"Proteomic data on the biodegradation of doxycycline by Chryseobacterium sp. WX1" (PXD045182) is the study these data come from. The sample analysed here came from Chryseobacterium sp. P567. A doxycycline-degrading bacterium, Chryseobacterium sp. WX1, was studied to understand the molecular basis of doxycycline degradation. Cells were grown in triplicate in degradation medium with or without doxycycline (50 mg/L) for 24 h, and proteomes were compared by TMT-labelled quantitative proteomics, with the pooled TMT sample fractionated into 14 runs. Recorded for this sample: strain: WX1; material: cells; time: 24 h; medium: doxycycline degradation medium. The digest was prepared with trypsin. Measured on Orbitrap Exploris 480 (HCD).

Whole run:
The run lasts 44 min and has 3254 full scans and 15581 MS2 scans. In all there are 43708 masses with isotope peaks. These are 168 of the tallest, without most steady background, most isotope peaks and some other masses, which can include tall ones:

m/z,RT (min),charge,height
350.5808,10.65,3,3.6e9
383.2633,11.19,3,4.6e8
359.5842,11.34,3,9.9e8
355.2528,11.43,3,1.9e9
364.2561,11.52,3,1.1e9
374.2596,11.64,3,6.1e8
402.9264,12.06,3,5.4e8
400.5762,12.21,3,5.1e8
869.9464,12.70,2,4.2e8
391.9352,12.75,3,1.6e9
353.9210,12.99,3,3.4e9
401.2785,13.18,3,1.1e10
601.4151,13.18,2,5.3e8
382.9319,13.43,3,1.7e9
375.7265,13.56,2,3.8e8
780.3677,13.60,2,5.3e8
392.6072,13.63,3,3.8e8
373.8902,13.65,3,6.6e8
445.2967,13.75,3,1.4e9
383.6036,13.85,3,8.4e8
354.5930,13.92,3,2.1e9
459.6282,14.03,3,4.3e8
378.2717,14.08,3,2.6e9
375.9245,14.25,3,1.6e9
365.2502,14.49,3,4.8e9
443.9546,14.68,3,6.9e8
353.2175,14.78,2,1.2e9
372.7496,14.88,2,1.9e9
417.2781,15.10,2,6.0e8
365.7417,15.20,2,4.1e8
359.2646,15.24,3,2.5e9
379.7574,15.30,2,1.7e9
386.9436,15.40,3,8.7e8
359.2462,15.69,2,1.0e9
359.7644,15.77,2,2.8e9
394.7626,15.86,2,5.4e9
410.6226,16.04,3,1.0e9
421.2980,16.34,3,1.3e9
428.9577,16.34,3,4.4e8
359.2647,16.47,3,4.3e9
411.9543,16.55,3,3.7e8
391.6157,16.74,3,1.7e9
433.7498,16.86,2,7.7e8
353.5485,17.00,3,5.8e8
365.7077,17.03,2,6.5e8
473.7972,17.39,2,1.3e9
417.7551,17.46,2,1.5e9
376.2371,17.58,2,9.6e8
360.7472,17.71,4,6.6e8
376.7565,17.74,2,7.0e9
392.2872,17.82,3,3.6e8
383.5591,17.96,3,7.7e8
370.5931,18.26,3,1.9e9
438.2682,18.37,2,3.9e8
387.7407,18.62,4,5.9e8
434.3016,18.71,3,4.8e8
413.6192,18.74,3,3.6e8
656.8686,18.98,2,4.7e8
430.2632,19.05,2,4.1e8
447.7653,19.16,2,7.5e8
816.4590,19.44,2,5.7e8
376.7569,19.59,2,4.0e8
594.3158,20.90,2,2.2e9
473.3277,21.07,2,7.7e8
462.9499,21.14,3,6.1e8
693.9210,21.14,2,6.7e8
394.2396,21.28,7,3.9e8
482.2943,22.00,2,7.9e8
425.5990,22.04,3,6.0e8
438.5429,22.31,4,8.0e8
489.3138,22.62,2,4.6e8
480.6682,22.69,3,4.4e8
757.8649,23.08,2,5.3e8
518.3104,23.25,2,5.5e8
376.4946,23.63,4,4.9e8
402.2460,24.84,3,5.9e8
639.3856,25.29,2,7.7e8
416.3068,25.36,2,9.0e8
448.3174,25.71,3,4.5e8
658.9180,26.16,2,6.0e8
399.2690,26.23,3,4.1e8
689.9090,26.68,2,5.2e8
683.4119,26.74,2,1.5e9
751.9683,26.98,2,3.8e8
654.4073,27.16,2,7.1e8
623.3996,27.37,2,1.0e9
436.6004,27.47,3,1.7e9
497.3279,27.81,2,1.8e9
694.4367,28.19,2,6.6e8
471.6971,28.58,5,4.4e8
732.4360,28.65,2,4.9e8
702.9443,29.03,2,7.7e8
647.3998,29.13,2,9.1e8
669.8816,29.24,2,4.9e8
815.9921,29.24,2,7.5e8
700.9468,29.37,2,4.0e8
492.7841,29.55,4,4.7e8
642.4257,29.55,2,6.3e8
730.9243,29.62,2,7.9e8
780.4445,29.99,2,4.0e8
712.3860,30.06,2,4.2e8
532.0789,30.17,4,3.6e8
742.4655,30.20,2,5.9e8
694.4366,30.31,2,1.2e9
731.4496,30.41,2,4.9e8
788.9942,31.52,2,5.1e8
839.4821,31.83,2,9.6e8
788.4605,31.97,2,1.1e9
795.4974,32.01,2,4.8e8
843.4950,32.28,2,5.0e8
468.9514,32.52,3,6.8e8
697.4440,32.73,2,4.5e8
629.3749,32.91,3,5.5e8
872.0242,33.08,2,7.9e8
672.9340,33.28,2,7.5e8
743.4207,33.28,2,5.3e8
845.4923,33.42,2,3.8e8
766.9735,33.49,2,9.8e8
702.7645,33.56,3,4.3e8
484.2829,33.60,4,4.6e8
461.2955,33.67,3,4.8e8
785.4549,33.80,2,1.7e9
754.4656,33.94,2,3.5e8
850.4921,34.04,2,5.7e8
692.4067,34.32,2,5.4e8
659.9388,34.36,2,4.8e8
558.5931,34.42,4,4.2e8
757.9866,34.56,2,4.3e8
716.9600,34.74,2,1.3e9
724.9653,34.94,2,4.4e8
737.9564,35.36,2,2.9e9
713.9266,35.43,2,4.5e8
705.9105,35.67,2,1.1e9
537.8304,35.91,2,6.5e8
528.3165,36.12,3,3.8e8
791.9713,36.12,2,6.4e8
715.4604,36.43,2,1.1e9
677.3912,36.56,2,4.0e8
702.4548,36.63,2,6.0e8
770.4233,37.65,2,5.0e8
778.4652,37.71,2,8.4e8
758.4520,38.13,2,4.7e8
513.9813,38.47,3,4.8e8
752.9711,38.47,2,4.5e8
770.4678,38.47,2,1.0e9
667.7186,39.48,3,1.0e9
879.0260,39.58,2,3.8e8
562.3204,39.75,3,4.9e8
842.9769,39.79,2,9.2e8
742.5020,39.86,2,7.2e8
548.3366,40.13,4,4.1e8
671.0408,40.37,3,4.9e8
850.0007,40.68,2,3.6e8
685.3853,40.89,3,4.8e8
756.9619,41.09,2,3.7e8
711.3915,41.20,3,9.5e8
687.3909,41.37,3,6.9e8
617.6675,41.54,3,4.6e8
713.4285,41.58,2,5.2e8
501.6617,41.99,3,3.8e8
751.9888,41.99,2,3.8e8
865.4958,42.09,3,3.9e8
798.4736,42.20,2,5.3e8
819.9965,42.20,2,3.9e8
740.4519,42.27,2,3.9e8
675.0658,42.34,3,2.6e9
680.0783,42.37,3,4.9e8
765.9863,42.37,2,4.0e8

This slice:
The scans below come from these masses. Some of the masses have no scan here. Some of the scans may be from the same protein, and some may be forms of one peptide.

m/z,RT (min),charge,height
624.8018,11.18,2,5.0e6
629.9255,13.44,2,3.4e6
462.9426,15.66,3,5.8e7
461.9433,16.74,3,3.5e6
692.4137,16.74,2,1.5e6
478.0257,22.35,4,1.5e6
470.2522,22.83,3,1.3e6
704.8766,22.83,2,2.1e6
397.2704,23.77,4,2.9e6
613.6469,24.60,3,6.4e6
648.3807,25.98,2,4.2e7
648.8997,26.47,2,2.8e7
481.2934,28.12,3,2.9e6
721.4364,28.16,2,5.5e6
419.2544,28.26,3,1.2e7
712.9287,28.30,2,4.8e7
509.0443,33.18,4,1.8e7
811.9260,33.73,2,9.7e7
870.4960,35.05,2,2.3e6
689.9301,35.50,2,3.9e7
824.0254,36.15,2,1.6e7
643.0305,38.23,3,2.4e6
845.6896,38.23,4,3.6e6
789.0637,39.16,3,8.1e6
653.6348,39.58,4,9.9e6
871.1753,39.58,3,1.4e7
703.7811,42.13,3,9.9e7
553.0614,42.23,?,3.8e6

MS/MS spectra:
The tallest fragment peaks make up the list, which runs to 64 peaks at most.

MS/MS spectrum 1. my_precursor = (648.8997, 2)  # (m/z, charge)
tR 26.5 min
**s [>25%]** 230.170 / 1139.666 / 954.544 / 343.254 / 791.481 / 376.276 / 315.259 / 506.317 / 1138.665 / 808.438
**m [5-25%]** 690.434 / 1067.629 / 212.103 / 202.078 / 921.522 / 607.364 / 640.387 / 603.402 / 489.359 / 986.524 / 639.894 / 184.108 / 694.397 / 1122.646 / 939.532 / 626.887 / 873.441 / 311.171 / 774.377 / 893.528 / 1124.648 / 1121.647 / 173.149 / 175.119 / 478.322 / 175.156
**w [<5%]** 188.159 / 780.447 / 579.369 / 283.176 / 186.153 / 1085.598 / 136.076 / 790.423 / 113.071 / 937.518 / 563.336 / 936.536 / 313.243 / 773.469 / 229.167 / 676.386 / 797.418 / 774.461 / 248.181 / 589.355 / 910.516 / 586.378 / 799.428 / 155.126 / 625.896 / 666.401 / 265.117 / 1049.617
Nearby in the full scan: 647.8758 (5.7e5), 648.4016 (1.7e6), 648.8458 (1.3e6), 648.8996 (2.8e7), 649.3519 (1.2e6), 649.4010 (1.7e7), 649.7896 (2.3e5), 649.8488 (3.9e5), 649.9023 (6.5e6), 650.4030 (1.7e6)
Peak identities:
* 376.276 = y(1)
* 489.359 = y(2)
* 603.402 = y(3)
* 690.434 = y(4)
* 791.481 = y(5)
* 954.544 = y(6)
* 343.254 = b(1)
* 506.317 = b(2)
* 607.364 = b(3)
* 694.397 = b(4)
* 808.438 = b(5)
* 921.522 = b(6)
* 586.378 = y(3)-NH3
* 773.469 = y(5)-H2O
* 774.461 = y(5)-NH3
* 936.536 = y(6)-H2O
* 937.518 = y(6)-NH3
* 589.355 = b(3)-H2O
* 676.386 = b(4)-H2O
* 790.423 = b(5)-H2O
* 315.259 = a(1)
* 478.322 = a(2)
* 579.369 = a(3)
* 666.401 = a(4)
* 780.447 = a(5)
* 893.528 = a(6)
* 639.894 = p-H2O++
* 640.387 = p-NH3++
* 265.117 = int. YT
* 136.076 = Imm-Y
* 230.170 = whole tag
Suggested sequence: [TMT6plex]-LYTSNIK[TMT6plex] - 60%; else [TMT6plex]-LYTSNLK[TMT6plex] - 35%
The sequence fits with Ile and with Leu.
Protein: S9 family peptidase (EU348_21520, A0A411DTD5, Chryseobacterium indologenes)

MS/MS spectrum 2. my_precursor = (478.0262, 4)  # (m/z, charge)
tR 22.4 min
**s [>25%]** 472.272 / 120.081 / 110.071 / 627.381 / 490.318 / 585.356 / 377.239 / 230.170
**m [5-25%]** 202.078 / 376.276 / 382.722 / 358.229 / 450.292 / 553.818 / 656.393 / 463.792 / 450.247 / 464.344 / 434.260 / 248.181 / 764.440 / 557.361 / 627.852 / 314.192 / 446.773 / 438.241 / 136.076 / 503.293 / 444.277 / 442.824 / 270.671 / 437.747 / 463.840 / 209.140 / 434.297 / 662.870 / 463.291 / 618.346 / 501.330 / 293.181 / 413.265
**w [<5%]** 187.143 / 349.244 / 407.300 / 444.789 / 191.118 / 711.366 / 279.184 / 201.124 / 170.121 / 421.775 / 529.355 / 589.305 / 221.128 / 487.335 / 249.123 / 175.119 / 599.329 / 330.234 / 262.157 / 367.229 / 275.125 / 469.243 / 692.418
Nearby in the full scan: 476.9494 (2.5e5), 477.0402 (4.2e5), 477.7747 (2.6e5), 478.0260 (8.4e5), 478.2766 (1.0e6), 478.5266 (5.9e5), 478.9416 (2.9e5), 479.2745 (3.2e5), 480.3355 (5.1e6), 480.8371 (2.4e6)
Peak identities:
* 376.276 = y(1)
* 490.318 = y(2)
* 627.381 = y(3)
* 314.192 = y(3)++
* 764.440 = y(4)
* 382.722 = y(4)++
* 503.293 = y(6)++
* 553.818 = y(7)++
* 662.870 = y(9)++
* 358.229 = b(1)
* 472.272 = b(2)
* 585.356 = b(3)
* 656.393 = b(4)
* 438.241 = y(5)-NH3++
* 618.346 = y(8)-H2O++
* 330.234 = a(1)
* 444.277 = a(2)
* 557.361 = a(3)
* 221.128 = int. FT-CO
* 249.123 = int. FT
* 275.125 = int. HH
* 110.071 = Imm-H
* 120.081 = Imm-F
* 230.170 = whole tag
Suggested sequence: [TMT6plex]-QNLAFTLQHHNK[TMT6plex] - 99%
Protein: ATP-binding cassette domain-containing protein (EU348_21820, A0A411DTJ7, Chryseobacterium indologenes)

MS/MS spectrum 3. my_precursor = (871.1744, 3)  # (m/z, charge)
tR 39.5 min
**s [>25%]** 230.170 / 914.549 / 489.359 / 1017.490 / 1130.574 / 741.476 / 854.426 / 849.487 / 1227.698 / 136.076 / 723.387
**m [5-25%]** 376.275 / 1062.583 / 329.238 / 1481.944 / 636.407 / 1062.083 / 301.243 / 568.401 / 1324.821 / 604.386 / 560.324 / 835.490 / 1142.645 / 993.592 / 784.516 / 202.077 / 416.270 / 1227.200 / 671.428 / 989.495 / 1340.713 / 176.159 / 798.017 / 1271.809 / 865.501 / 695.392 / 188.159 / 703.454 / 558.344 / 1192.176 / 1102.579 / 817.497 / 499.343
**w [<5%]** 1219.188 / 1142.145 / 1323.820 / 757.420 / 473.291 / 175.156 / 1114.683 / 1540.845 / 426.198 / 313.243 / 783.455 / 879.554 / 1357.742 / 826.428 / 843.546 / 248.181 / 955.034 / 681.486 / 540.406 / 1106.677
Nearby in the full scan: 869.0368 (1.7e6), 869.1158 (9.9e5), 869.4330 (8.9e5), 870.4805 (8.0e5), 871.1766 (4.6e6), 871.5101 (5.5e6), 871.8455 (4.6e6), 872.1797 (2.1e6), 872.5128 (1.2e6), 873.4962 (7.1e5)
Peak identities:
* 376.275 = y(1)
* 489.359 = y(2)
* 604.386 = y(3)
* 703.454 = y(4)
* 817.497 = y(5)
* 914.549 = y(6)
* 1271.809 = y(7)
* 636.407 = y(7)++
* 1481.944 = y(9)
* 741.476 = y(9)++
* 798.017 = y(10)++
* 879.554 = y(11)++
* 1142.145 = y(16)++
* 329.238 = b(1)
* 416.270 = b(2)
* 473.291 = b(3)
* 560.324 = b(4)
* 723.387 = b(5)
* 854.426 = b(6)
* 1017.490 = b(7)
* 1130.574 = b(8)
* 1340.713 = b(10)
* 849.487 = b(11)++
* 955.034 = b(13)++
* 1062.083 = b(15)++
* 301.243 = a(1)
* 695.392 = a(5)
* 826.428 = a(6)
* 989.495 = a(7)
* 1102.579 = a(8)
* 865.501 = p-NH3+++
* 426.198 = int. PNVD
* 568.401 = int. PIK[TMT6plex]
* 681.486 = int. LPIK[TMT6plex]
* 136.076 = Imm-Y
* 230.170 = whole tag
* 1062.583 = b(15)++ iso1
* 1142.645 = y(16)++ iso1
Suggested sequence: [TMT6plex]-VSGSYMYLPIK[TMT6plex]PNVDIK[TMT6plex] - 99%
Protein: TolC family protein (EG352_08915, A0AAD0YV67, Chryseobacterium indologenes)

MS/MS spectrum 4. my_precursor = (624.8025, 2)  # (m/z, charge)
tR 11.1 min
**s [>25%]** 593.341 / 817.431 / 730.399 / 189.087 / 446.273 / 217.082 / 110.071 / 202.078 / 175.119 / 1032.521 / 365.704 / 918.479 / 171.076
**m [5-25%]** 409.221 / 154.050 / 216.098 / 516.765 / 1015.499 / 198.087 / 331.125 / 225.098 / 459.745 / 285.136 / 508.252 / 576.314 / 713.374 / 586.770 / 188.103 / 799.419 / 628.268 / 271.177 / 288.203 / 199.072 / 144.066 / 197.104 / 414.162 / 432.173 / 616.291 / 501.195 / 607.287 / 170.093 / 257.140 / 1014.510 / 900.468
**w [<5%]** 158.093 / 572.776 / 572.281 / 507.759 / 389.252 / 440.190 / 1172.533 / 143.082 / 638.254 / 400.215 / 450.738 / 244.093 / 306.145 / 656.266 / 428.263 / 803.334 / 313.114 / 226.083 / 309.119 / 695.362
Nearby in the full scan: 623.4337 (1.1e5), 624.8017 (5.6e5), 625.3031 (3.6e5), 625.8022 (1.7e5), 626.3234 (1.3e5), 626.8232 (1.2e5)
Peak identities:
* 175.119 = y(1)
* 288.203 = y(2)
* 389.252 = y(3)
* 446.273 = y(4)
* 593.341 = y(5)
* 730.399 = y(6)
* 365.704 = y(6)++
* 817.431 = y(7)
* 409.221 = y(7)++
* 918.479 = y(8)
* 459.745 = y(8)++
* 1032.521 = y(9)
* 516.765 = y(9)++
* 217.082 = b(2)
* 331.125 = b(3)
* 432.173 = b(4)
* 656.266 = b(6)
* 803.334 = b(7)
* 158.093 = y(1)-NH3
* 271.177 = y(2)-NH3
* 428.263 = y(4)-H2O
* 576.314 = y(5)-NH3
* 713.374 = y(6)-NH3
* 799.419 = y(7)-H2O
* 400.215 = y(7)-H2O++
* 900.468 = y(8)-H2O
* 450.738 = y(8)-H2O++
* 1014.510 = y(9)-H2O
* 1015.499 = y(9)-NH3
* 507.759 = y(9)-H2O++
* 508.252 = y(9)-NH3++
* 572.281 = y(10)-H2O++
* 572.776 = y(10)-NH3++
* 199.072 = b(2)-H2O
* 313.114 = b(3)-H2O
* 414.162 = b(4)-H2O
* 501.195 = b(5)-H2O
* 638.254 = b(6)-H2O
* 189.087 = a(2)
* 628.268 = a(6)
* 616.291 = p-NH3++
* 188.103 = int. NT-CO
* 197.104 = int. SH-CO
* 198.087 = int. NT-H2O
* 216.098 = int. NT
* 225.098 = int. SH
* 226.083 = int. EN-H2O
* 244.093 = int. EN
* 257.140 = int. HF-CO
* 285.136 = int. HF
* 306.145 = int. FGT
* 440.190 = int. NTSH
* 110.071 = Imm-H
Suggested sequence: SENTSHFGTIR - 99%
Protein: YceI family protein (EU348_15375, A0A411DQ44, Chryseobacterium indologenes)

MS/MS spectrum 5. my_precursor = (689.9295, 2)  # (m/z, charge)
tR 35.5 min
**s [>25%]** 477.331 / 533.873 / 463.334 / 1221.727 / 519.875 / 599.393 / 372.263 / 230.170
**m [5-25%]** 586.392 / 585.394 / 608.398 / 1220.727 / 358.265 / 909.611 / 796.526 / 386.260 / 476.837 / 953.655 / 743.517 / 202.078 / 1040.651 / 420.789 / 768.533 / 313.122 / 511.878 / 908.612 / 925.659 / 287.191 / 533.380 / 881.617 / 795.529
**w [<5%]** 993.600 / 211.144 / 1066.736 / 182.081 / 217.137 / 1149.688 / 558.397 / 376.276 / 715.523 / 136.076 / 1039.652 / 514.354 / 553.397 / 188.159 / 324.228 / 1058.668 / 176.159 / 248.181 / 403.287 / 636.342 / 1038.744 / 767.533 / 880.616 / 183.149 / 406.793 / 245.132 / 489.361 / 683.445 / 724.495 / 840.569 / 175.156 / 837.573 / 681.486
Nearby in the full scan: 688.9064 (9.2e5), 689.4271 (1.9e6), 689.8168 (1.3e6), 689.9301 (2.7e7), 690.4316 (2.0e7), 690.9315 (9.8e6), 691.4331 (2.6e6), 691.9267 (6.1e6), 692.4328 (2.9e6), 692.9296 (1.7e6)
Peak identities:
* 182.081 = y(1)
* 313.122 = y(2)
* 636.342 = y(5)
* 993.600 = y(6)
* 287.191 = b(1)
* 386.260 = b(2)
* 743.517 = b(3)
* 840.569 = b(4)
* 420.789 = b(4)++
* 953.655 = b(5)
* 477.331 = b(5)++
* 1066.736 = b(6)
* 533.873 = b(6)++
* 599.393 = b(7)++
* 358.265 = a(2)
* 715.523 = a(3)
* 925.659 = a(5)
* 1038.744 = a(6)
* 183.149 = int. PI-CO
* 211.144 = int. PI
* 217.137 = int. IM-CO
* 245.132 = int. IM
* 324.228 = int. PII
* 681.486 = int. K[TMT6plex]PII
* 136.076 = Imm-Y
* 230.170 = whole tag
Suggested sequence: [TMT6plex]-GVK[TMT6plex]PIIMY - 99%
Protein: Efflux RND transporter permease subunit (EU348_06050, A0A411DK92, Chryseobacterium indologenes)

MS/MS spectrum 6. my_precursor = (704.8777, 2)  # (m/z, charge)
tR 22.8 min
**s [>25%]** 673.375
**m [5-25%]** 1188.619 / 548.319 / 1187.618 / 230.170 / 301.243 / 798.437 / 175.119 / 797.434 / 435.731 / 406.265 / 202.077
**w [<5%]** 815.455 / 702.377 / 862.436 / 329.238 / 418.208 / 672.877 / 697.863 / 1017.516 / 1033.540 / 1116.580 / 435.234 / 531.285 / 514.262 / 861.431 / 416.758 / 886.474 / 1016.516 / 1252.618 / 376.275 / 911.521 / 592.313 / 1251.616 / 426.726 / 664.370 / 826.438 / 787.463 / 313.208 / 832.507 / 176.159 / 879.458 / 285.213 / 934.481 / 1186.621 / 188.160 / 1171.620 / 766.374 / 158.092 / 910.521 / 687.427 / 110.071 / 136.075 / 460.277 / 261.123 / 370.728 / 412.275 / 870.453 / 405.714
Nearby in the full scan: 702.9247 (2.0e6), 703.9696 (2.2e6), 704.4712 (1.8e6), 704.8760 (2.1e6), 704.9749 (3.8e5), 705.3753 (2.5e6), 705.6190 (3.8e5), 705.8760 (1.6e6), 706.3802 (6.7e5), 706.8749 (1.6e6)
Peak identities:
* 175.119 = y(1)
* 435.234 = y(3)
* 548.319 = y(4)
* 862.436 = y(7)
* 329.238 = b(1)
* 861.431 = b(6)
* 158.092 = y(1)-NH3
* 418.208 = y(3)-NH3
* 1016.516 = y(9)-CH4SO
* 412.275 = b(2)-CH4SO
* 797.434 = b(6)-CH4SO
* 910.521 = b(7)-CH4SO
* 301.243 = a(1)
* 672.877 = p-CH4SO++
* 136.075 = Imm-Y
* 230.170 = whole tag
Suggested sequence: [TMT6plex]-VM[Oxidation]AQADIPYR - 99%
Protein: Efflux RND transporter permease subunit (EU348_06050, A0A411DK92, Chryseobacterium indologenes)

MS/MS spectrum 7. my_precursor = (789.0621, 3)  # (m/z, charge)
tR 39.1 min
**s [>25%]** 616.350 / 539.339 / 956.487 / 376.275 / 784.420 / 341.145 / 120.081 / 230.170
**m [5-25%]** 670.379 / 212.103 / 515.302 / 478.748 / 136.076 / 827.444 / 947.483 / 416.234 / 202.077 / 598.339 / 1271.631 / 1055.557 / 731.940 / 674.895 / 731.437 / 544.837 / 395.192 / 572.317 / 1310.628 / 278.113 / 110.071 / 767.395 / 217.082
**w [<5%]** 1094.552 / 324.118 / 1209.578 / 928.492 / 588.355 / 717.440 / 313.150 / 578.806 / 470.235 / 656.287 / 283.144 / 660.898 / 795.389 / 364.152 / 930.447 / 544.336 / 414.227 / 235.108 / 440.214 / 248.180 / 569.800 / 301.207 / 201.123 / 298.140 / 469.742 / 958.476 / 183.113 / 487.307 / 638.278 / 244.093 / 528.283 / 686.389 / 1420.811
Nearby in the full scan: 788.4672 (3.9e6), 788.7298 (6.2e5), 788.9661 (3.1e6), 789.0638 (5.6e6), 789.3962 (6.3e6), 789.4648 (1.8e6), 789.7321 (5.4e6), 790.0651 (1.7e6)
Peak identities:
* 376.275 = y(1)
* 539.339 = y(2)
* 670.379 = y(3)
* 784.420 = y(4)
* 947.483 = y(5)
* 1094.552 = y(6)
* 1209.578 = y(7)
* 1310.628 = y(8)
* 301.207 = b(1)
* 416.234 = b(2)
* 515.302 = b(3)
* 616.350 = b(4)
* 827.444 = b(6)
* 956.487 = b(7)
* 1055.557 = b(8)
* 1271.631 = b(10)
* 767.395 = y(4)-NH3
* 598.339 = b(4)-H2O
* 487.307 = a(3)
* 588.355 = a(4)
* 928.492 = a(7)
* 183.113 = int. VT-H2O
* 201.123 = int. VT
* 212.103 = int. PN
* 217.082 = int. TD
* 244.093 = int. NE
* 278.113 = int. YN
* 313.150 = int. TPN
* 341.145 = int. PNE
* 364.152 = int. TDF
* 440.214 = int. PNEV
* 656.287 = int. PNEVTD
* 120.081 = Imm-F
* 136.076 = Imm-Y
* 230.170 = whole tag
Suggested sequence: [TMT6plex]-ADVTPNEVTDFYNMYK[TMT6plex] - 99%
Protein: Peptidylprolyl isomerase (EU348_16520, A0A411DQT4, Chryseobacterium indologenes)

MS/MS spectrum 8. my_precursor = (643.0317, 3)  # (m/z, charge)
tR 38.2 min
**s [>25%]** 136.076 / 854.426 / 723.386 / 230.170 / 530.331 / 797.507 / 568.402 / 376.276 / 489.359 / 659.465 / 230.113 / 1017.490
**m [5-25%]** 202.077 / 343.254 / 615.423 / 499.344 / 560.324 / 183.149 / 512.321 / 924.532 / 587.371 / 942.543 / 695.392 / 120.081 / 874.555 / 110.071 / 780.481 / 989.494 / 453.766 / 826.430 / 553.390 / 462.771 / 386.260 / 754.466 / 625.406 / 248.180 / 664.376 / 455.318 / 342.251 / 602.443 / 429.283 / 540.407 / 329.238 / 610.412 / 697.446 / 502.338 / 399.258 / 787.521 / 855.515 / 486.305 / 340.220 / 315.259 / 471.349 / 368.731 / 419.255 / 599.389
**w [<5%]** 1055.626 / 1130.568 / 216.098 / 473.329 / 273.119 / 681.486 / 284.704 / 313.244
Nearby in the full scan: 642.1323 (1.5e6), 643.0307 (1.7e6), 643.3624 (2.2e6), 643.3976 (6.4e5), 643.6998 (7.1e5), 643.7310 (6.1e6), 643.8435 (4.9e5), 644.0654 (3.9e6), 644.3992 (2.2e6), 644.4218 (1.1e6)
Relative to scan 3, the neutral mass is about 684.43 Da lighter. The peaks in common include that scan's b(1), b(4), b(5), b(6), b(7) and b(8). Moved by the same mass, divided by the ion's charge: that scan's y(6) to 230.113 (y(2) here), y(7) to 587.371 (y(3) here), y(9) to 797.507 (y(5) here), y(9)++ to 399.258 (y(5)++ here).
Peak identities:
* 230.113 = y(2)
* 587.371 = y(3)
* 797.507 = y(5)
* 399.258 = y(5)++
* 329.238 = b(1)
* 560.324 = b(4)
* 723.386 = b(5)
* 854.426 = b(6)
* 1017.490 = b(7)
* 1130.568 = b(8)
* 780.481 = y(5)-NH3
* 695.392 = a(5)
* 826.430 = a(6)
* 989.494 = a(7)
* 568.402 = int. PIK[TMT6plex]
* 681.486 = int. LPIK[TMT6plex]
* 136.076 = Imm-Y
* 230.170 = whole tag
Suggested sequence: [TMT6plex]-VSGSYMYLPIK[TMT6plex]PN - 99%
Protein: TolC family protein (EG352_08915, A0AAD0YV67, Chryseobacterium indologenes)

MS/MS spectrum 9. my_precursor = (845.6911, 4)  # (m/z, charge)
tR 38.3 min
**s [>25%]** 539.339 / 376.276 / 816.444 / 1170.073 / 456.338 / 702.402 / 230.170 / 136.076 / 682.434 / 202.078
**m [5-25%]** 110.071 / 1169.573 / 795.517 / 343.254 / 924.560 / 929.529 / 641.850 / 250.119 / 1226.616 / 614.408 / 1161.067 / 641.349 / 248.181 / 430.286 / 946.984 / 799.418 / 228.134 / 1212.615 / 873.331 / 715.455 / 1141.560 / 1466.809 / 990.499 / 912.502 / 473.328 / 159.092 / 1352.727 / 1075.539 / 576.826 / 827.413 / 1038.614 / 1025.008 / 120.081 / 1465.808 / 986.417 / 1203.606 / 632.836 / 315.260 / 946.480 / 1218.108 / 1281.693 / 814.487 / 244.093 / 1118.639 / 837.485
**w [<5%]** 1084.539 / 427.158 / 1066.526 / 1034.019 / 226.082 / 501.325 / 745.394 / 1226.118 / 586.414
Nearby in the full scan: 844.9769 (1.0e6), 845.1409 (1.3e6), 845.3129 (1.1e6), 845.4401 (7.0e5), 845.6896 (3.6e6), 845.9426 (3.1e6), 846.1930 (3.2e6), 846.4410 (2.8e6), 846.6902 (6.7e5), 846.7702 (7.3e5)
Peak identities:
* 376.276 = y(1)
* 539.339 = y(2)
* 702.402 = y(3)
* 816.444 = y(4)
* 929.529 = y(5)
* 343.254 = b(1)
* 456.338 = b(2)
* 682.434 = b(4)
* 795.517 = b(5)
* 924.560 = b(6)
* 1281.693 = b(9)
* 1352.727 = b(10)
* 1465.808 = b(11)
* 946.480 = b(15)++
* 1169.573 = b(20)++
* 1226.118 = b(21)++
* 799.418 = y(4)-NH3
* 912.502 = y(5)-NH3
* 1025.008 = b(17)-NH3++
* 1161.067 = b(20)-NH3++
* 315.260 = a(1)
* 226.082 = int. EN-H2O
* 228.134 = int. IN
* 244.093 = int. EN
* 427.158 = int. SSHD
* 110.071 = Imm-H
* 136.076 = Imm-Y
* 230.170 = whole tag
* 946.984 = b(15)++ iso1
* 1170.073 = b(20)++ iso1
* 1466.809 = b(11) iso1
Suggested sequence: [TMT6plex]-ILPELENNEAISSHDSSTNGLINYYK[TMT6plex] - 99%
Protein: a variant or close relative of Glucose-6-phosphate isomerase (pgi, A0AAD1DVF8, Chryseobacterium indologenes)

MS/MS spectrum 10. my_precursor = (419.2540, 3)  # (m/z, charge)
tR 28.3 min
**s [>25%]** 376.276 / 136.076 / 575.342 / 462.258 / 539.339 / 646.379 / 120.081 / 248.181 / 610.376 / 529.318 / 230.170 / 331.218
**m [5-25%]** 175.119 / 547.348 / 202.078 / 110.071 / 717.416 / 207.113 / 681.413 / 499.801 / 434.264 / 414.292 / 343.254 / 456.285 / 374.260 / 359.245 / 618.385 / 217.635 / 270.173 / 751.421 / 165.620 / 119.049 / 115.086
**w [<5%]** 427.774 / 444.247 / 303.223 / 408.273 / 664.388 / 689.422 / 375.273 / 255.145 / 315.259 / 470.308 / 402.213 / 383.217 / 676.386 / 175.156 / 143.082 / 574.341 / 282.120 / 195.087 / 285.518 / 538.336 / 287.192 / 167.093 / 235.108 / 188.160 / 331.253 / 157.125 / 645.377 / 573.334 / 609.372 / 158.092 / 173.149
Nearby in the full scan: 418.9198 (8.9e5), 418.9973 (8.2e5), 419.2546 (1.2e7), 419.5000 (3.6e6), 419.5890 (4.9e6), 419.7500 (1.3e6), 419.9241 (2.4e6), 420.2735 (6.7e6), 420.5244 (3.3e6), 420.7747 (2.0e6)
Peak identities:
* 376.276 = y(1)
* 539.339 = y(2)
* 270.173 = y(2)++
* 610.376 = y(3)
* 681.413 = y(4)
* 331.218 = b(1)
* 462.258 = b(2)
* 575.342 = b(3)
* 646.379 = b(4)
* 717.416 = b(5)
* 359.245 = y(1)-NH3
* 664.388 = y(4)-NH3
* 444.247 = b(2)-H2O
* 303.223 = a(1)
* 434.264 = a(2)
* 547.348 = a(3)
* 618.385 = a(4)
* 689.422 = a(5)
* 115.086 = int. AA-CO
* 143.082 = int. AA
* 207.113 = int. AY-CO
* 235.108 = int. AY
* 136.076 = Imm-Y
* 230.170 = whole tag
Suggested sequence: [TMT6plex]-TMLAAYK[TMT6plex] - 99%
Protein: Peptidylprolyl isomerase (EU348_16520, A0A411DQT4, Chryseobacterium indologenes)

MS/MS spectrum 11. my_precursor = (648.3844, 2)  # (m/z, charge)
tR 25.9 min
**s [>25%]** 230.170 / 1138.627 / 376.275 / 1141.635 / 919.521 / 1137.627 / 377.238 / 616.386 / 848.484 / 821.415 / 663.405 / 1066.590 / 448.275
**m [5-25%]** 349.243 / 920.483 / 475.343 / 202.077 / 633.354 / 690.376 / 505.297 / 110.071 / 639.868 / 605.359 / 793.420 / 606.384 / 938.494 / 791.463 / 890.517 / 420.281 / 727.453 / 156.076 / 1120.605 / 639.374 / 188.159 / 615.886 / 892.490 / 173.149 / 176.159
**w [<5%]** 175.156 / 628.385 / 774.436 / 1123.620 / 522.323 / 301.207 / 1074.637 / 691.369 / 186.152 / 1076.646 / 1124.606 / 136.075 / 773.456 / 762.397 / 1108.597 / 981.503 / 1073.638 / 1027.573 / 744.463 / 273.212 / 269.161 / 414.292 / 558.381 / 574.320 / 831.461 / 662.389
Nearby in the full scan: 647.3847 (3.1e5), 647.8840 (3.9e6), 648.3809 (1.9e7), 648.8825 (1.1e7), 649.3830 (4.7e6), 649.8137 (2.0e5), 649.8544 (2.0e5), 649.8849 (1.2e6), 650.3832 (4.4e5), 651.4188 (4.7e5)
Peak identities:
* 376.275 = y(1)
* 475.343 = y(2)
* 606.384 = y(3)
* 663.405 = y(4)
* 791.463 = y(5)
* 848.484 = y(6)
* 919.521 = y(7)
* 377.238 = b(1)
* 448.275 = b(2)
* 505.297 = b(3)
* 633.354 = b(4)
* 690.376 = b(5)
* 821.415 = b(6)
* 920.483 = b(7)
* 774.436 = y(5)-NH3
* 831.461 = y(6)-NH3
* 349.243 = a(1)
* 420.281 = a(2)
* 605.359 = a(4)
* 793.420 = a(6)
* 892.490 = a(7)
* 639.374 = p-H2O++
* 639.868 = p-NH3++
* 230.170 = whole tag
Suggested sequence: [TMT6plex]-FAGQGMVK[TMT6plex] - 90%
Protein: GNAT family N-acetyltransferase (EU348_22130, A0A411DTU0, Chryseobacterium indologenes)

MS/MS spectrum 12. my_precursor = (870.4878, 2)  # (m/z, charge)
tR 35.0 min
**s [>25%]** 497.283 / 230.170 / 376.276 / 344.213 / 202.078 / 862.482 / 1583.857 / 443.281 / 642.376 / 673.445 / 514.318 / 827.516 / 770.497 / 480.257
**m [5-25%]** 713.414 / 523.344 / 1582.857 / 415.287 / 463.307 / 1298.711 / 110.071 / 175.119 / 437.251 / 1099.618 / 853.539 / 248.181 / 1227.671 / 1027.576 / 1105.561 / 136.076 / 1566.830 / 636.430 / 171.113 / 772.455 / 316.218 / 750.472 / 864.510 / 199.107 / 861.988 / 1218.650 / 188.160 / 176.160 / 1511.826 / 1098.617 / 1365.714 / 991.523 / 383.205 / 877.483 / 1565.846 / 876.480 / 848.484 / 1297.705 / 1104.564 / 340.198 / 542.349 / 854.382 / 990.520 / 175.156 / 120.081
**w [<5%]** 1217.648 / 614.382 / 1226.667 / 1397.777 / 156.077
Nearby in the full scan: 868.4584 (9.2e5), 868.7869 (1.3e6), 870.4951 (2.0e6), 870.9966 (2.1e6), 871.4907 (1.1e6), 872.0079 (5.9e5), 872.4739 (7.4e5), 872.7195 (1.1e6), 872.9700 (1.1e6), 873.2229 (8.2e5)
Peak identities:
* 376.276 = y(1)
* 523.344 = y(2)
* 636.430 = y(3)
* 750.472 = y(4)
* 864.510 = y(5)
* 1027.576 = y(6)
* 1098.617 = y(7)
* 1226.667 = y(8)
* 1297.705 = y(9)
* 344.213 = b(1)
* 443.281 = b(2)
* 514.318 = b(3)
* 642.376 = b(4)
* 713.414 = b(5)
* 876.480 = b(6)
* 990.520 = b(7)
* 1104.564 = b(8)
* 1217.648 = b(9)
* 316.218 = a(1)
* 415.287 = a(2)
* 614.382 = a(4)
* 848.484 = a(6)
* 861.988 = p-NH3++
* 171.113 = int. VA
* 120.081 = Imm-F
* 136.076 = Imm-Y
* 230.170 = whole tag
* 877.483 = b(6) iso1
Suggested sequence: [TMT6plex]-NVAQAYNNLFK[TMT6plex] - 90%
Protein: TolC family protein (EG352_08915, A0AAD0YV67, Chryseobacterium indologenes)

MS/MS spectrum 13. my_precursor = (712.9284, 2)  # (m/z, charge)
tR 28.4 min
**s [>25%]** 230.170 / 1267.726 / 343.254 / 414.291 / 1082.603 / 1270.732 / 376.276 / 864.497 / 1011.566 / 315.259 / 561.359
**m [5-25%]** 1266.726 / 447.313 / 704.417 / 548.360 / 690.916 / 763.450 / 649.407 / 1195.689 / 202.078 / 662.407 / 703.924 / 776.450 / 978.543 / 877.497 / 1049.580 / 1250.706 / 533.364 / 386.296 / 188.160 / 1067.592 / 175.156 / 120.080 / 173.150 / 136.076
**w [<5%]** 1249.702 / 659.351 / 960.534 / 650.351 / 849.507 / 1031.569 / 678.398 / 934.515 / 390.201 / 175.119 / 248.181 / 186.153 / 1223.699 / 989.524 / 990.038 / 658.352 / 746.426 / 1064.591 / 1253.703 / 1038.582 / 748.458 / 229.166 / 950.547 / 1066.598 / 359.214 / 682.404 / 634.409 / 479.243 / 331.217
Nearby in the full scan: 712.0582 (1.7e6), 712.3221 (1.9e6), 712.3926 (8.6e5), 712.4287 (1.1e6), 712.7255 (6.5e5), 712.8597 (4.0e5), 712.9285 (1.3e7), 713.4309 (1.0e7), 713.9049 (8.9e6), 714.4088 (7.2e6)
Peak identities:
* 376.276 = y(1)
* 447.313 = y(2)
* 548.360 = y(3)
* 649.407 = y(4)
* 763.450 = y(5)
* 864.497 = y(6)
* 1011.566 = y(7)
* 1082.603 = y(8)
* 343.254 = b(1)
* 414.291 = b(2)
* 561.359 = b(3)
* 662.407 = b(4)
* 776.450 = b(5)
* 877.497 = b(6)
* 978.543 = b(7)
* 1049.580 = b(8)
* 746.426 = y(5)-NH3
* 1064.591 = y(8)-H2O
* 960.534 = b(7)-H2O
* 1031.569 = b(8)-H2O
* 315.259 = a(1)
* 386.296 = a(2)
* 533.364 = a(3)
* 634.409 = a(4)
* 748.458 = a(5)
* 849.507 = a(6)
* 950.547 = a(7)
* 703.924 = p-H2O++
* 704.417 = p-NH3++
* 120.080 = Imm-F
* 230.170 = whole tag
Suggested sequence: [TMT6plex]-LAFTNTTAK[TMT6plex] - 99%
Protein: S9 family peptidase (EU348_21520, A0A411DTD5, Chryseobacterium indologenes)

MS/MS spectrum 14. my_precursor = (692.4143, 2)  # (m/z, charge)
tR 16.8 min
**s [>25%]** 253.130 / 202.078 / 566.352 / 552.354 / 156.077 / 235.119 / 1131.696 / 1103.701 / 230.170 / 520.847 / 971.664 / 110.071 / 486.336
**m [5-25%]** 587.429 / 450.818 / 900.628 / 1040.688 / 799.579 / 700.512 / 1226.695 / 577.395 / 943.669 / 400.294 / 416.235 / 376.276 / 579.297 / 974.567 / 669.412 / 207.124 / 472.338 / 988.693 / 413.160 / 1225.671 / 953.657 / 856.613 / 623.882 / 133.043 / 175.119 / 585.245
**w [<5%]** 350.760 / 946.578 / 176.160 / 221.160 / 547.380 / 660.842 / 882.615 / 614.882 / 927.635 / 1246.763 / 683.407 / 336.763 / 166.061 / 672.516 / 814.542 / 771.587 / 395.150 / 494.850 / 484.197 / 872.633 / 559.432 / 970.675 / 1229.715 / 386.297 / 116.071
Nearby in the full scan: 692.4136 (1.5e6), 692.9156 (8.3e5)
Peak identities:
* 156.077 = y(1)
* 253.130 = y(2)
* 413.160 = y(3)
* 484.197 = y(4)
* 585.245 = y(5)
* 587.429 = b(1)
* 700.512 = b(2)
* 799.579 = b(3)
* 900.628 = b(4)
* 450.818 = b(4)++
* 971.664 = b(5)
* 486.336 = b(5)++
* 1131.696 = b(6)
* 566.352 = b(6)++
* 614.882 = b(7)++
* 235.119 = y(2)-H2O
* 395.150 = y(3)-H2O
* 882.615 = b(4)-H2O
* 953.657 = b(5)-H2O
* 559.432 = a(1)
* 672.516 = a(2)
* 771.587 = a(3)
* 872.633 = a(4)
* 943.669 = a(5)
* 1103.701 = a(6)
* 683.407 = p-H2O++
* 110.071 = Imm-H
* 133.043 = Imm-C(cam)
* 230.170 = whole tag
Suggested sequence: [TMT6plex]-K[TMT6plex]IVTAC[Carbamidomethyl]PH - 99%
Protein: (Fe-S)-binding protein (EG352_13750, A0A1Z3W5K4, Chryseobacterium indologenes)

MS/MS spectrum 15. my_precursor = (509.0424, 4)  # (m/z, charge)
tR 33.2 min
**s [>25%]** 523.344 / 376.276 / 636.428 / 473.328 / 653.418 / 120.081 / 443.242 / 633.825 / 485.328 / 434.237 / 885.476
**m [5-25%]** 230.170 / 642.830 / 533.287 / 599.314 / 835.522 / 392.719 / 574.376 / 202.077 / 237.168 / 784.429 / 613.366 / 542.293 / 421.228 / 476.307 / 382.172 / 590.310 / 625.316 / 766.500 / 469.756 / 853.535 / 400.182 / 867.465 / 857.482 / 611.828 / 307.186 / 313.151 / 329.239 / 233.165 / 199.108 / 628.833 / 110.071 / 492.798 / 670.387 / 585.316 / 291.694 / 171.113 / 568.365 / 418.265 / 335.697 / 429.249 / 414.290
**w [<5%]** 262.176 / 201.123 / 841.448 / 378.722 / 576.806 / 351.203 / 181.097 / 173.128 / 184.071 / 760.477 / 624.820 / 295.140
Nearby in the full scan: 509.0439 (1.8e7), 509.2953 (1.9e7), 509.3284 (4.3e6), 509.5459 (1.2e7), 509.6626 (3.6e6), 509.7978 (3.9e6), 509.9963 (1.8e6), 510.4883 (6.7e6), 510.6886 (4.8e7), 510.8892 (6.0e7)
Peak identities:
* 376.276 = y(1)
* 523.344 = y(2)
* 262.176 = y(2)++
* 636.428 = y(3)
* 329.239 = b(1)
* 476.307 = b(2)
* 613.366 = b(3)
* 307.186 = b(3)++
* 670.387 = b(4)
* 335.697 = b(4)++
* 784.429 = b(5)
* 392.719 = b(5)++
* 885.476 = b(6)
* 443.242 = b(6)++
* 542.293 = b(8)++
* 599.314 = b(9)++
* 642.830 = b(10)++
* 867.465 = b(6)-H2O
* 434.237 = b(6)-H2O++
* 533.287 = b(8)-H2O++
* 590.310 = b(9)-H2O++
* 633.825 = b(10)-H2O++
* 857.482 = a(6)
* 171.113 = int. TP-CO
* 173.128 = int. SI-CO
* 181.097 = int. TP-H2O
* 199.108 = int. TP
* 201.123 = int. SI
* 295.140 = int. NTP-H2O
* 313.151 = int. NTP
* 400.182 = int. PTNS
* 110.071 = Imm-H
* 120.081 = Imm-F
* 230.170 = whole tag
Suggested sequence: [TMT6plex]-VFHGNTPTNSILFK[TMT6plex] - 99%
Protein: Glucose-6-phosphate isomerase (pgi, A0AAD1DVF8, Chryseobacterium indologenes)

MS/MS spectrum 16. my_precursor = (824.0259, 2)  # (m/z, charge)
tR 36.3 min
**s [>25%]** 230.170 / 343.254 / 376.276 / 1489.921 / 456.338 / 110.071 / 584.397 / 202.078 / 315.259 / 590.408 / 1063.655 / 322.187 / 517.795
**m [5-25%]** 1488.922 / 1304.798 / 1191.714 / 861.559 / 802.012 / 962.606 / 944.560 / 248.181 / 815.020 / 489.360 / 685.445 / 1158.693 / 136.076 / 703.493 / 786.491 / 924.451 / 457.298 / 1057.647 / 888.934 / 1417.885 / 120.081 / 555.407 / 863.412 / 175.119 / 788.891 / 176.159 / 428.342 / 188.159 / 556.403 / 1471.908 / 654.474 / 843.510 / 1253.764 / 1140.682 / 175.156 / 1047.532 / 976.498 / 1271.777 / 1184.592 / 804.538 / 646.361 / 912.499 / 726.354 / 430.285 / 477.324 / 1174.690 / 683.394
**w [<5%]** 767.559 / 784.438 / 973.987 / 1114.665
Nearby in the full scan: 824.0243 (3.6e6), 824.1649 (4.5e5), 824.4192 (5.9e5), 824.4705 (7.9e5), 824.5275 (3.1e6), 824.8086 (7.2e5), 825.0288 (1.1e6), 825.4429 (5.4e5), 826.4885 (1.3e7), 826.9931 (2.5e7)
Peak identities:
* 376.276 = y(1)
* 489.360 = y(2)
* 590.408 = y(3)
* 703.493 = y(4)
* 804.538 = y(5)
* 861.559 = y(6)
* 962.606 = y(7)
* 1063.655 = y(8)
* 1191.714 = y(9)
* 1304.798 = y(10)
* 343.254 = b(1)
* 456.338 = b(2)
* 584.397 = b(3)
* 685.445 = b(4)
* 786.491 = b(5)
* 843.510 = b(6)
* 944.560 = b(7)
* 1057.647 = b(8)
* 1158.693 = b(9)
* 1271.777 = b(10)
* 1174.690 = y(9)-NH3
* 1140.682 = b(9)-H2O
* 1253.764 = b(10)-H2O
* 315.259 = a(1)
* 428.342 = a(2)
* 556.403 = a(3)
* 815.020 = p-H2O++
* 230.170 = whole tag
Suggested sequence: [TMT6plex]-LLQTTGTLTIK[TMT6plex] - 99%
Protein: TolC family protein (EG352_08915, A0AAD0YV67, Chryseobacterium indologenes)

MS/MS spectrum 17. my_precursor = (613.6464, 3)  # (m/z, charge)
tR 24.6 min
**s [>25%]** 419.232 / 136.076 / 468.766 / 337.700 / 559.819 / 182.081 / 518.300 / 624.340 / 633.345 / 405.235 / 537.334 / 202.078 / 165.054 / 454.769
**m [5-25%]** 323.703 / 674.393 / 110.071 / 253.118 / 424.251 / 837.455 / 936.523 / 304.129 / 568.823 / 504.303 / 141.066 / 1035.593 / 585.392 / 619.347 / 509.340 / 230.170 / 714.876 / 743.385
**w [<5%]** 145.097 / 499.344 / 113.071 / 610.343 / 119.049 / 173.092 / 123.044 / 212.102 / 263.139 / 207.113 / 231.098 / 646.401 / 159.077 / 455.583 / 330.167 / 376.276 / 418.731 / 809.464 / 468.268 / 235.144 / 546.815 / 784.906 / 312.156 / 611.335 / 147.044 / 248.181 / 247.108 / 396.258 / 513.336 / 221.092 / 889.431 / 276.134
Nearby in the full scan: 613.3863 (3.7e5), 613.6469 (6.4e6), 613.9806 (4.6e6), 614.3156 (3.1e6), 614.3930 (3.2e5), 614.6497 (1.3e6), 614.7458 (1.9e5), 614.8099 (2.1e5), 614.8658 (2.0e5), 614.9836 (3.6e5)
Peak identities:
* 182.081 = y(1)
* 253.118 = y(2)
* 424.251 = b(2)
* 537.334 = b(3)
* 674.393 = b(4)
* 337.700 = b(4)++
* 837.455 = b(5)
* 419.232 = b(5)++
* 936.523 = b(6)
* 468.766 = b(6)++
* 1035.593 = b(7)
* 518.300 = b(7)++
* 568.823 = b(8)++
* 633.345 = b(9)++
* 714.876 = b(10)++
* 743.385 = b(11)++
* 559.819 = b(8)-H2O++
* 624.340 = b(9)-H2O++
* 784.906 = b(12)-H2O++
* 396.258 = a(2)
* 509.340 = a(3)
* 646.401 = a(4)
* 809.464 = a(5)
* 141.066 = int. GT-H2O
* 145.097 = int. TA-CO
* 159.077 = int. GT
* 173.092 = int. TA
* 221.092 = int. YG
* 231.098 = int. TE
* 235.144 = int. YV-CO
* 263.139 = int. YV
* 312.156 = int. VTE-H2O
* 330.167 = int. VTE
* 110.071 = Imm-H
* 136.076 = Imm-Y
* 230.170 = whole tag
Suggested sequence: [TMT6plex]-GHIHYVVTEYGTAY - 99%
Protein: Acetyl-CoA hydrolase/transferase family protein (EU348_15525, A0A411DQA6, Chryseobacterium indologenes)

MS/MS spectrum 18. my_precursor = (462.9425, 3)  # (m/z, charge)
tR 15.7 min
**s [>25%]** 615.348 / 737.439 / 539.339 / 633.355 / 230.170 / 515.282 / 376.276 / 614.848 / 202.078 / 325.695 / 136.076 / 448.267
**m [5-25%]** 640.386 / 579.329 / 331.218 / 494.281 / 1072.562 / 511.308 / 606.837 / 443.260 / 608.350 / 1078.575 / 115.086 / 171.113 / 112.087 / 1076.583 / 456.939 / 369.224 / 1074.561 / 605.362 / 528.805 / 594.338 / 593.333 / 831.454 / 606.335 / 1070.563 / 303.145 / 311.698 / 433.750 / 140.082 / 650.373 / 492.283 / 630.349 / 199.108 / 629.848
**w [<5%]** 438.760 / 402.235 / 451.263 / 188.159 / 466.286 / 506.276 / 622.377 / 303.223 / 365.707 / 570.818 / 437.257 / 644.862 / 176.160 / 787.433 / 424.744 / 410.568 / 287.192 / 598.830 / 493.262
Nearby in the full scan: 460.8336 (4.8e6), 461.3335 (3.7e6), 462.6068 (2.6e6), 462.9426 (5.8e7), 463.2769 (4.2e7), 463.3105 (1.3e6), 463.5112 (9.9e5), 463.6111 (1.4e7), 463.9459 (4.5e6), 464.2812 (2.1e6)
Peak identities:
* 376.276 = y(1)
* 539.339 = y(2)
* 640.386 = y(3)
* 737.439 = y(4)
* 369.224 = y(4)++
* 528.805 = y(6)++
* 331.218 = b(1)
* 494.281 = b(2)
* 325.695 = b(3)++
* 424.744 = b(5)++
* 506.276 = b(6)++
* 622.377 = y(3)-H2O
* 438.760 = y(5)-NH3++
* 633.355 = b(3)-NH3
* 365.707 = b(4)-NH3++
* 831.454 = b(5)-NH3
* 303.223 = a(1)
* 466.286 = a(2)
* 456.939 = p-H2O+++
* 171.113 = int. PT-CO
* 199.108 = int. PT
* 112.087 = Imm-R-NH3
* 136.076 = Imm-Y
* 230.170 = whole tag
Suggested sequence: [TMT6plex]-TYRPTYK[TMT6plex] - 99%
Protein: S9 family peptidase (EU348_21520, A0A411DTD5, Chryseobacterium indologenes)

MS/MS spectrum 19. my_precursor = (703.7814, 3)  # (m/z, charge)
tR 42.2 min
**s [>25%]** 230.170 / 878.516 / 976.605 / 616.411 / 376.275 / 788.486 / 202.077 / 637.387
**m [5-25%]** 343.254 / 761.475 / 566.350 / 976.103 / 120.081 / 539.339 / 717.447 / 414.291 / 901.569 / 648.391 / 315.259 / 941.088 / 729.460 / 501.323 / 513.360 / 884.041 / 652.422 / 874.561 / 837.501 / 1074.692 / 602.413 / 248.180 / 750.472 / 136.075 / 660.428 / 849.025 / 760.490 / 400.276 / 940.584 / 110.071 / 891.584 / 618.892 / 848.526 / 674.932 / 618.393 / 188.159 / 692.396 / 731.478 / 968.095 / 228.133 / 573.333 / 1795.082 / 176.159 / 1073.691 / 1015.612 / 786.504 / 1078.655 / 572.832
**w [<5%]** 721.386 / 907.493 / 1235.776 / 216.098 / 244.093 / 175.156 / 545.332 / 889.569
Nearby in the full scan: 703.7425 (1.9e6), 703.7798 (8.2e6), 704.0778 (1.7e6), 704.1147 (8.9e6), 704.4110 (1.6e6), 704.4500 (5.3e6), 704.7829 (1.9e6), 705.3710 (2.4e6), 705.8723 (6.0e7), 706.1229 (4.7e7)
Peak identities:
* 376.275 = y(1)
* 539.339 = y(2)
* 652.422 = y(3)
* 878.516 = y(5)
* 1235.776 = y(6)
* 618.393 = y(6)++
* 674.932 = y(7)++
* 731.478 = y(8)++
* 848.526 = y(10)++
* 884.041 = y(11)++
* 343.254 = b(1)
* 414.291 = b(2)
* 501.323 = b(3)
* 648.391 = b(4)
* 761.475 = b(5)
* 874.561 = b(6)
* 616.411 = b(7)++
* 729.460 = b(9)++
* 315.259 = a(1)
* 120.081 = Imm-F
* 136.075 = Imm-Y
* 230.170 = whole tag
* 618.892 = y(6)++ iso1
* 849.025 = y(10)++ iso1
Suggested sequence: [TMT6plex]-LASFLLK[TMT6plex]PEIYK[TMT6plex] - 99%
Protein: Hypoxanthine phosphoribosyltransferase (EU348_16895, A0A411DQW6, Chryseobacterium indologenes)

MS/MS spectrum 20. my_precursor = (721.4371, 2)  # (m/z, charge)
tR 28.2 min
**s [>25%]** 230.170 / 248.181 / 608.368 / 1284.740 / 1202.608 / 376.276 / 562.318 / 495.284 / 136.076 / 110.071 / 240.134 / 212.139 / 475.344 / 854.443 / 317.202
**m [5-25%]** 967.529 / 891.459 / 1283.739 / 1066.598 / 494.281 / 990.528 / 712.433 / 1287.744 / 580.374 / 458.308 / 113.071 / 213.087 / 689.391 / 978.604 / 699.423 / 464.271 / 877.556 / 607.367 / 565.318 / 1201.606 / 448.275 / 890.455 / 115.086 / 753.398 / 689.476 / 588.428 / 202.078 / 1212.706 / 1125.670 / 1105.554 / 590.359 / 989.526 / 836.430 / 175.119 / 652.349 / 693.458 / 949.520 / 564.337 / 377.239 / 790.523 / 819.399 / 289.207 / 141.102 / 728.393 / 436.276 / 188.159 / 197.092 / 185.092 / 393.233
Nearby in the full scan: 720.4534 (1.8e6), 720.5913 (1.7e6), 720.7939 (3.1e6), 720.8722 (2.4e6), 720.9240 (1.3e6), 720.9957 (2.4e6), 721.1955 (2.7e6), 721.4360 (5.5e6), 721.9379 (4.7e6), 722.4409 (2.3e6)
Peak identities:
* 376.276 = y(1)
* 475.344 = y(2)
* 588.428 = y(3)
* 689.476 = y(4)
* 790.523 = y(5)
* 877.556 = y(6)
* 978.604 = y(7)
* 1125.670 = y(8)
* 317.202 = b(1)
* 464.271 = b(2)
* 565.318 = b(3)
* 652.349 = b(4)
* 753.398 = b(5)
* 854.443 = b(6)
* 967.529 = b(7)
* 1066.598 = b(8)
* 836.430 = b(6)-H2O
* 949.520 = b(7)-H2O
* 289.207 = a(1)
* 436.276 = a(2)
* 712.433 = p-H2O++
* 230.170 = whole tag
Suggested sequence: [TMT6plex]-SFTSTTIVK[TMT6plex] - 99%
Protein: Tricorn protease homolog (EU348_13715, A0A411DP80, Chryseobacterium indologenes)

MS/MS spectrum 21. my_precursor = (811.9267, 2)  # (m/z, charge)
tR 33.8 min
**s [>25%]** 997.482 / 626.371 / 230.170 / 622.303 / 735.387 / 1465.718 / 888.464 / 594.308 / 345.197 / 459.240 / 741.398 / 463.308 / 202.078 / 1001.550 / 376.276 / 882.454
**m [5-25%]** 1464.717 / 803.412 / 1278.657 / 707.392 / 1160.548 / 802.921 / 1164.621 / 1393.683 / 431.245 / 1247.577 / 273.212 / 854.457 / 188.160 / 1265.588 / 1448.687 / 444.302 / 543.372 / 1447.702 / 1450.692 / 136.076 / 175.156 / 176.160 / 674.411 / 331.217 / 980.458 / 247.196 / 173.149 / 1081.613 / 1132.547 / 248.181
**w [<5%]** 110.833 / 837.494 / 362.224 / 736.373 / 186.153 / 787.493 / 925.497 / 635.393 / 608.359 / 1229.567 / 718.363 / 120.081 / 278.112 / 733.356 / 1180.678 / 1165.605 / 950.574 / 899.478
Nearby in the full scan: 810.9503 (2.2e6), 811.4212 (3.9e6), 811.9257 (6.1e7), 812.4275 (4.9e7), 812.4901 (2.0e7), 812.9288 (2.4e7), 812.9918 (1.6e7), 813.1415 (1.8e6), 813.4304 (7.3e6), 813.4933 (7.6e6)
Peak identities:
* 376.276 = y(1)
* 463.308 = y(2)
* 626.371 = y(3)
* 741.398 = y(4)
* 888.464 = y(5)
* 1001.550 = y(6)
* 1164.621 = y(7)
* 1278.657 = y(8)
* 345.197 = b(1)
* 459.240 = b(2)
* 622.303 = b(3)
* 735.387 = b(4)
* 882.454 = b(5)
* 997.482 = b(6)
* 1160.548 = b(7)
* 1247.577 = b(8)
* 608.359 = y(3)-H2O
* 718.363 = b(4)-NH3
* 980.458 = b(6)-NH3
* 1229.567 = b(8)-H2O
* 431.245 = a(2)
* 594.308 = a(3)
* 707.392 = a(4)
* 854.457 = a(5)
* 1132.547 = a(7)
* 802.921 = p-H2O++
* 803.412 = p-NH3++
* 278.112 = int. NY
* 120.081 = Imm-F
* 136.076 = Imm-Y
* 230.170 = whole tag
Suggested sequence: [TMT6plex]-DNYLFDYSK[TMT6plex] - 99%
Protein: Glucose-6-phosphate isomerase (pgi, A0AAD1DVF8, Chryseobacterium indologenes)

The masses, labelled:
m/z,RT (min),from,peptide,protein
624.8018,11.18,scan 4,SENTSHFGTIR,YceI family protein (A0A411DQ44)
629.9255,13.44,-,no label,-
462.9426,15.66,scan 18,[TMT6plex]-TYRPTYK[TMT6plex],S9 family peptidase (A0A411DTD5)
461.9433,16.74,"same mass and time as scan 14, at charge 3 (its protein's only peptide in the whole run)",[TMT6plex]-K[TMT6plex]IVTAC[Carbamidomethyl]PH,(Fe-S)-binding protein (A0A1Z3W5K4) (rests on one peptide)
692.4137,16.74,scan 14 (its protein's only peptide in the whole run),[TMT6plex]-K[TMT6plex]IVTAC[Carbamidomethyl]PH,(Fe-S)-binding protein (A0A1Z3W5K4) (rests on one peptide)
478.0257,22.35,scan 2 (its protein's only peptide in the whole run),[TMT6plex]-QNLAFTLQHHNK[TMT6plex],ATP-binding cassette domain-containing protein (A0A411DTJ7) (rests on one peptide)
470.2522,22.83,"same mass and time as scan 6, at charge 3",[TMT6plex]-VM[Oxidation]AQADIPYR,Efflux RND transporter permease subunit (A0A411DK92)
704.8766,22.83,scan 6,[TMT6plex]-VM[Oxidation]AQADIPYR,Efflux RND transporter permease subunit (A0A411DK92)
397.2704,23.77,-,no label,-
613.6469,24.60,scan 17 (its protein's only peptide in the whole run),[TMT6plex]-GHIHYVVTEYGTAY,Acetyl-CoA hydrolase/transferase family protein (A0A411DQA6) (rests on one peptide)
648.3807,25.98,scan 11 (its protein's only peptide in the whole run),[TMT6plex]-FAGQGMVK[TMT6plex],GNAT family N-acetyltransferase (A0A411DTU0) (rests on one peptide)
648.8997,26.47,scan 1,[TMT6plex]-LYTSNIK[TMT6plex] (I or L uncertain),S9 family peptidase (A0A411DTD5)
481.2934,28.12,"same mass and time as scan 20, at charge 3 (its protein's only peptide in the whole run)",[TMT6plex]-SFTSTTIVK[TMT6plex],Tricorn protease homolog (A0A411DP80) (rests on one peptide)
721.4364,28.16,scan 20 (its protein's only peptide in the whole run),[TMT6plex]-SFTSTTIVK[TMT6plex],Tricorn protease homolog (A0A411DP80) (rests on one peptide)
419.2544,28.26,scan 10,[TMT6plex]-TMLAAYK[TMT6plex],Peptidylprolyl isomerase (A0A411DQT4)
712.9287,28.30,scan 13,[TMT6plex]-LAFTNTTAK[TMT6plex],S9 family peptidase (A0A411DTD5)
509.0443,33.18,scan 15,[TMT6plex]-VFHGNTPTNSILFK[TMT6plex],pgi
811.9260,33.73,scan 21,[TMT6plex]-DNYLFDYSK[TMT6plex],pgi
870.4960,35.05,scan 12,[TMT6plex]-NVAQAYNNLFK[TMT6plex],TolC family protein (A0AAD0YV67)
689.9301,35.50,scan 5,[TMT6plex]-GVK[TMT6plex]PIIMY,Efflux RND transporter permease subunit (A0A411DK92)
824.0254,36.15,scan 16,[TMT6plex]-LLQTTGTLTIK[TMT6plex],TolC family protein (A0AAD0YV67)
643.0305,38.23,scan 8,[TMT6plex]-VSGSYMYLPIK[TMT6plex]PN,TolC family protein (A0AAD0YV67)
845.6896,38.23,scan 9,[TMT6plex]-ILPELENNEAISSHDSSTNGLINYYK[TMT6plex],a variant or close relative of pgi
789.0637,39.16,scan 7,[TMT6plex]-ADVTPNEVTDFYNMYK[TMT6plex],Peptidylprolyl isomerase (A0A411DQT4)
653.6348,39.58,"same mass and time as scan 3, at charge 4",[TMT6plex]-VSGSYMYLPIK[TMT6plex]PNVDIK[TMT6plex],TolC family protein (A0AAD0YV67)
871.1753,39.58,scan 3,[TMT6plex]-VSGSYMYLPIK[TMT6plex]PNVDIK[TMT6plex],TolC family protein (A0AAD0YV67)
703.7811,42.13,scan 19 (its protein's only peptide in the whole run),[TMT6plex]-LASFLLK[TMT6plex]PEIYK[TMT6plex],Hypoxanthine phosphoribosyltransferase (A0A411DQW6) (rests on one peptide)
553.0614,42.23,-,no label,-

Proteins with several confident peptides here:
- Scans 1, 13 and 18: 3 peptides of S9 family peptidase (EU348_21520, A0A411DTD5, Chryseobacterium indologenes). These scans cover residues 55-61, 128-136 and 475-481 of its 800 residues.
- Scans 3, 8, 12 and 16: 4 peptides of TolC family protein (EG352_08915, A0AAD0YV67, Chryseobacterium indologenes). These scans cover residues 71-87, 148-158 and 428-438 of its 438 residues.
- Scans 5 and 6: 2 peptides of Efflux RND transporter permease subunit (EU348_06050, A0A411DK92, Chryseobacterium indologenes). These scans cover residues 319-326 and 773-782 of its 1060 residues.
- Scans 7 and 10: 2 peptides of Peptidylprolyl isomerase (EU348_16520, A0A411DQT4, Chryseobacterium indologenes). These scans cover residues 117-123 and 155-170 of its 455 residues.
- Scans 9, 15 and 21: 3 peptides of Glucose-6-phosphate isomerase (pgi, A0AAD1DVF8, Chryseobacterium indologenes) or of its close relatives.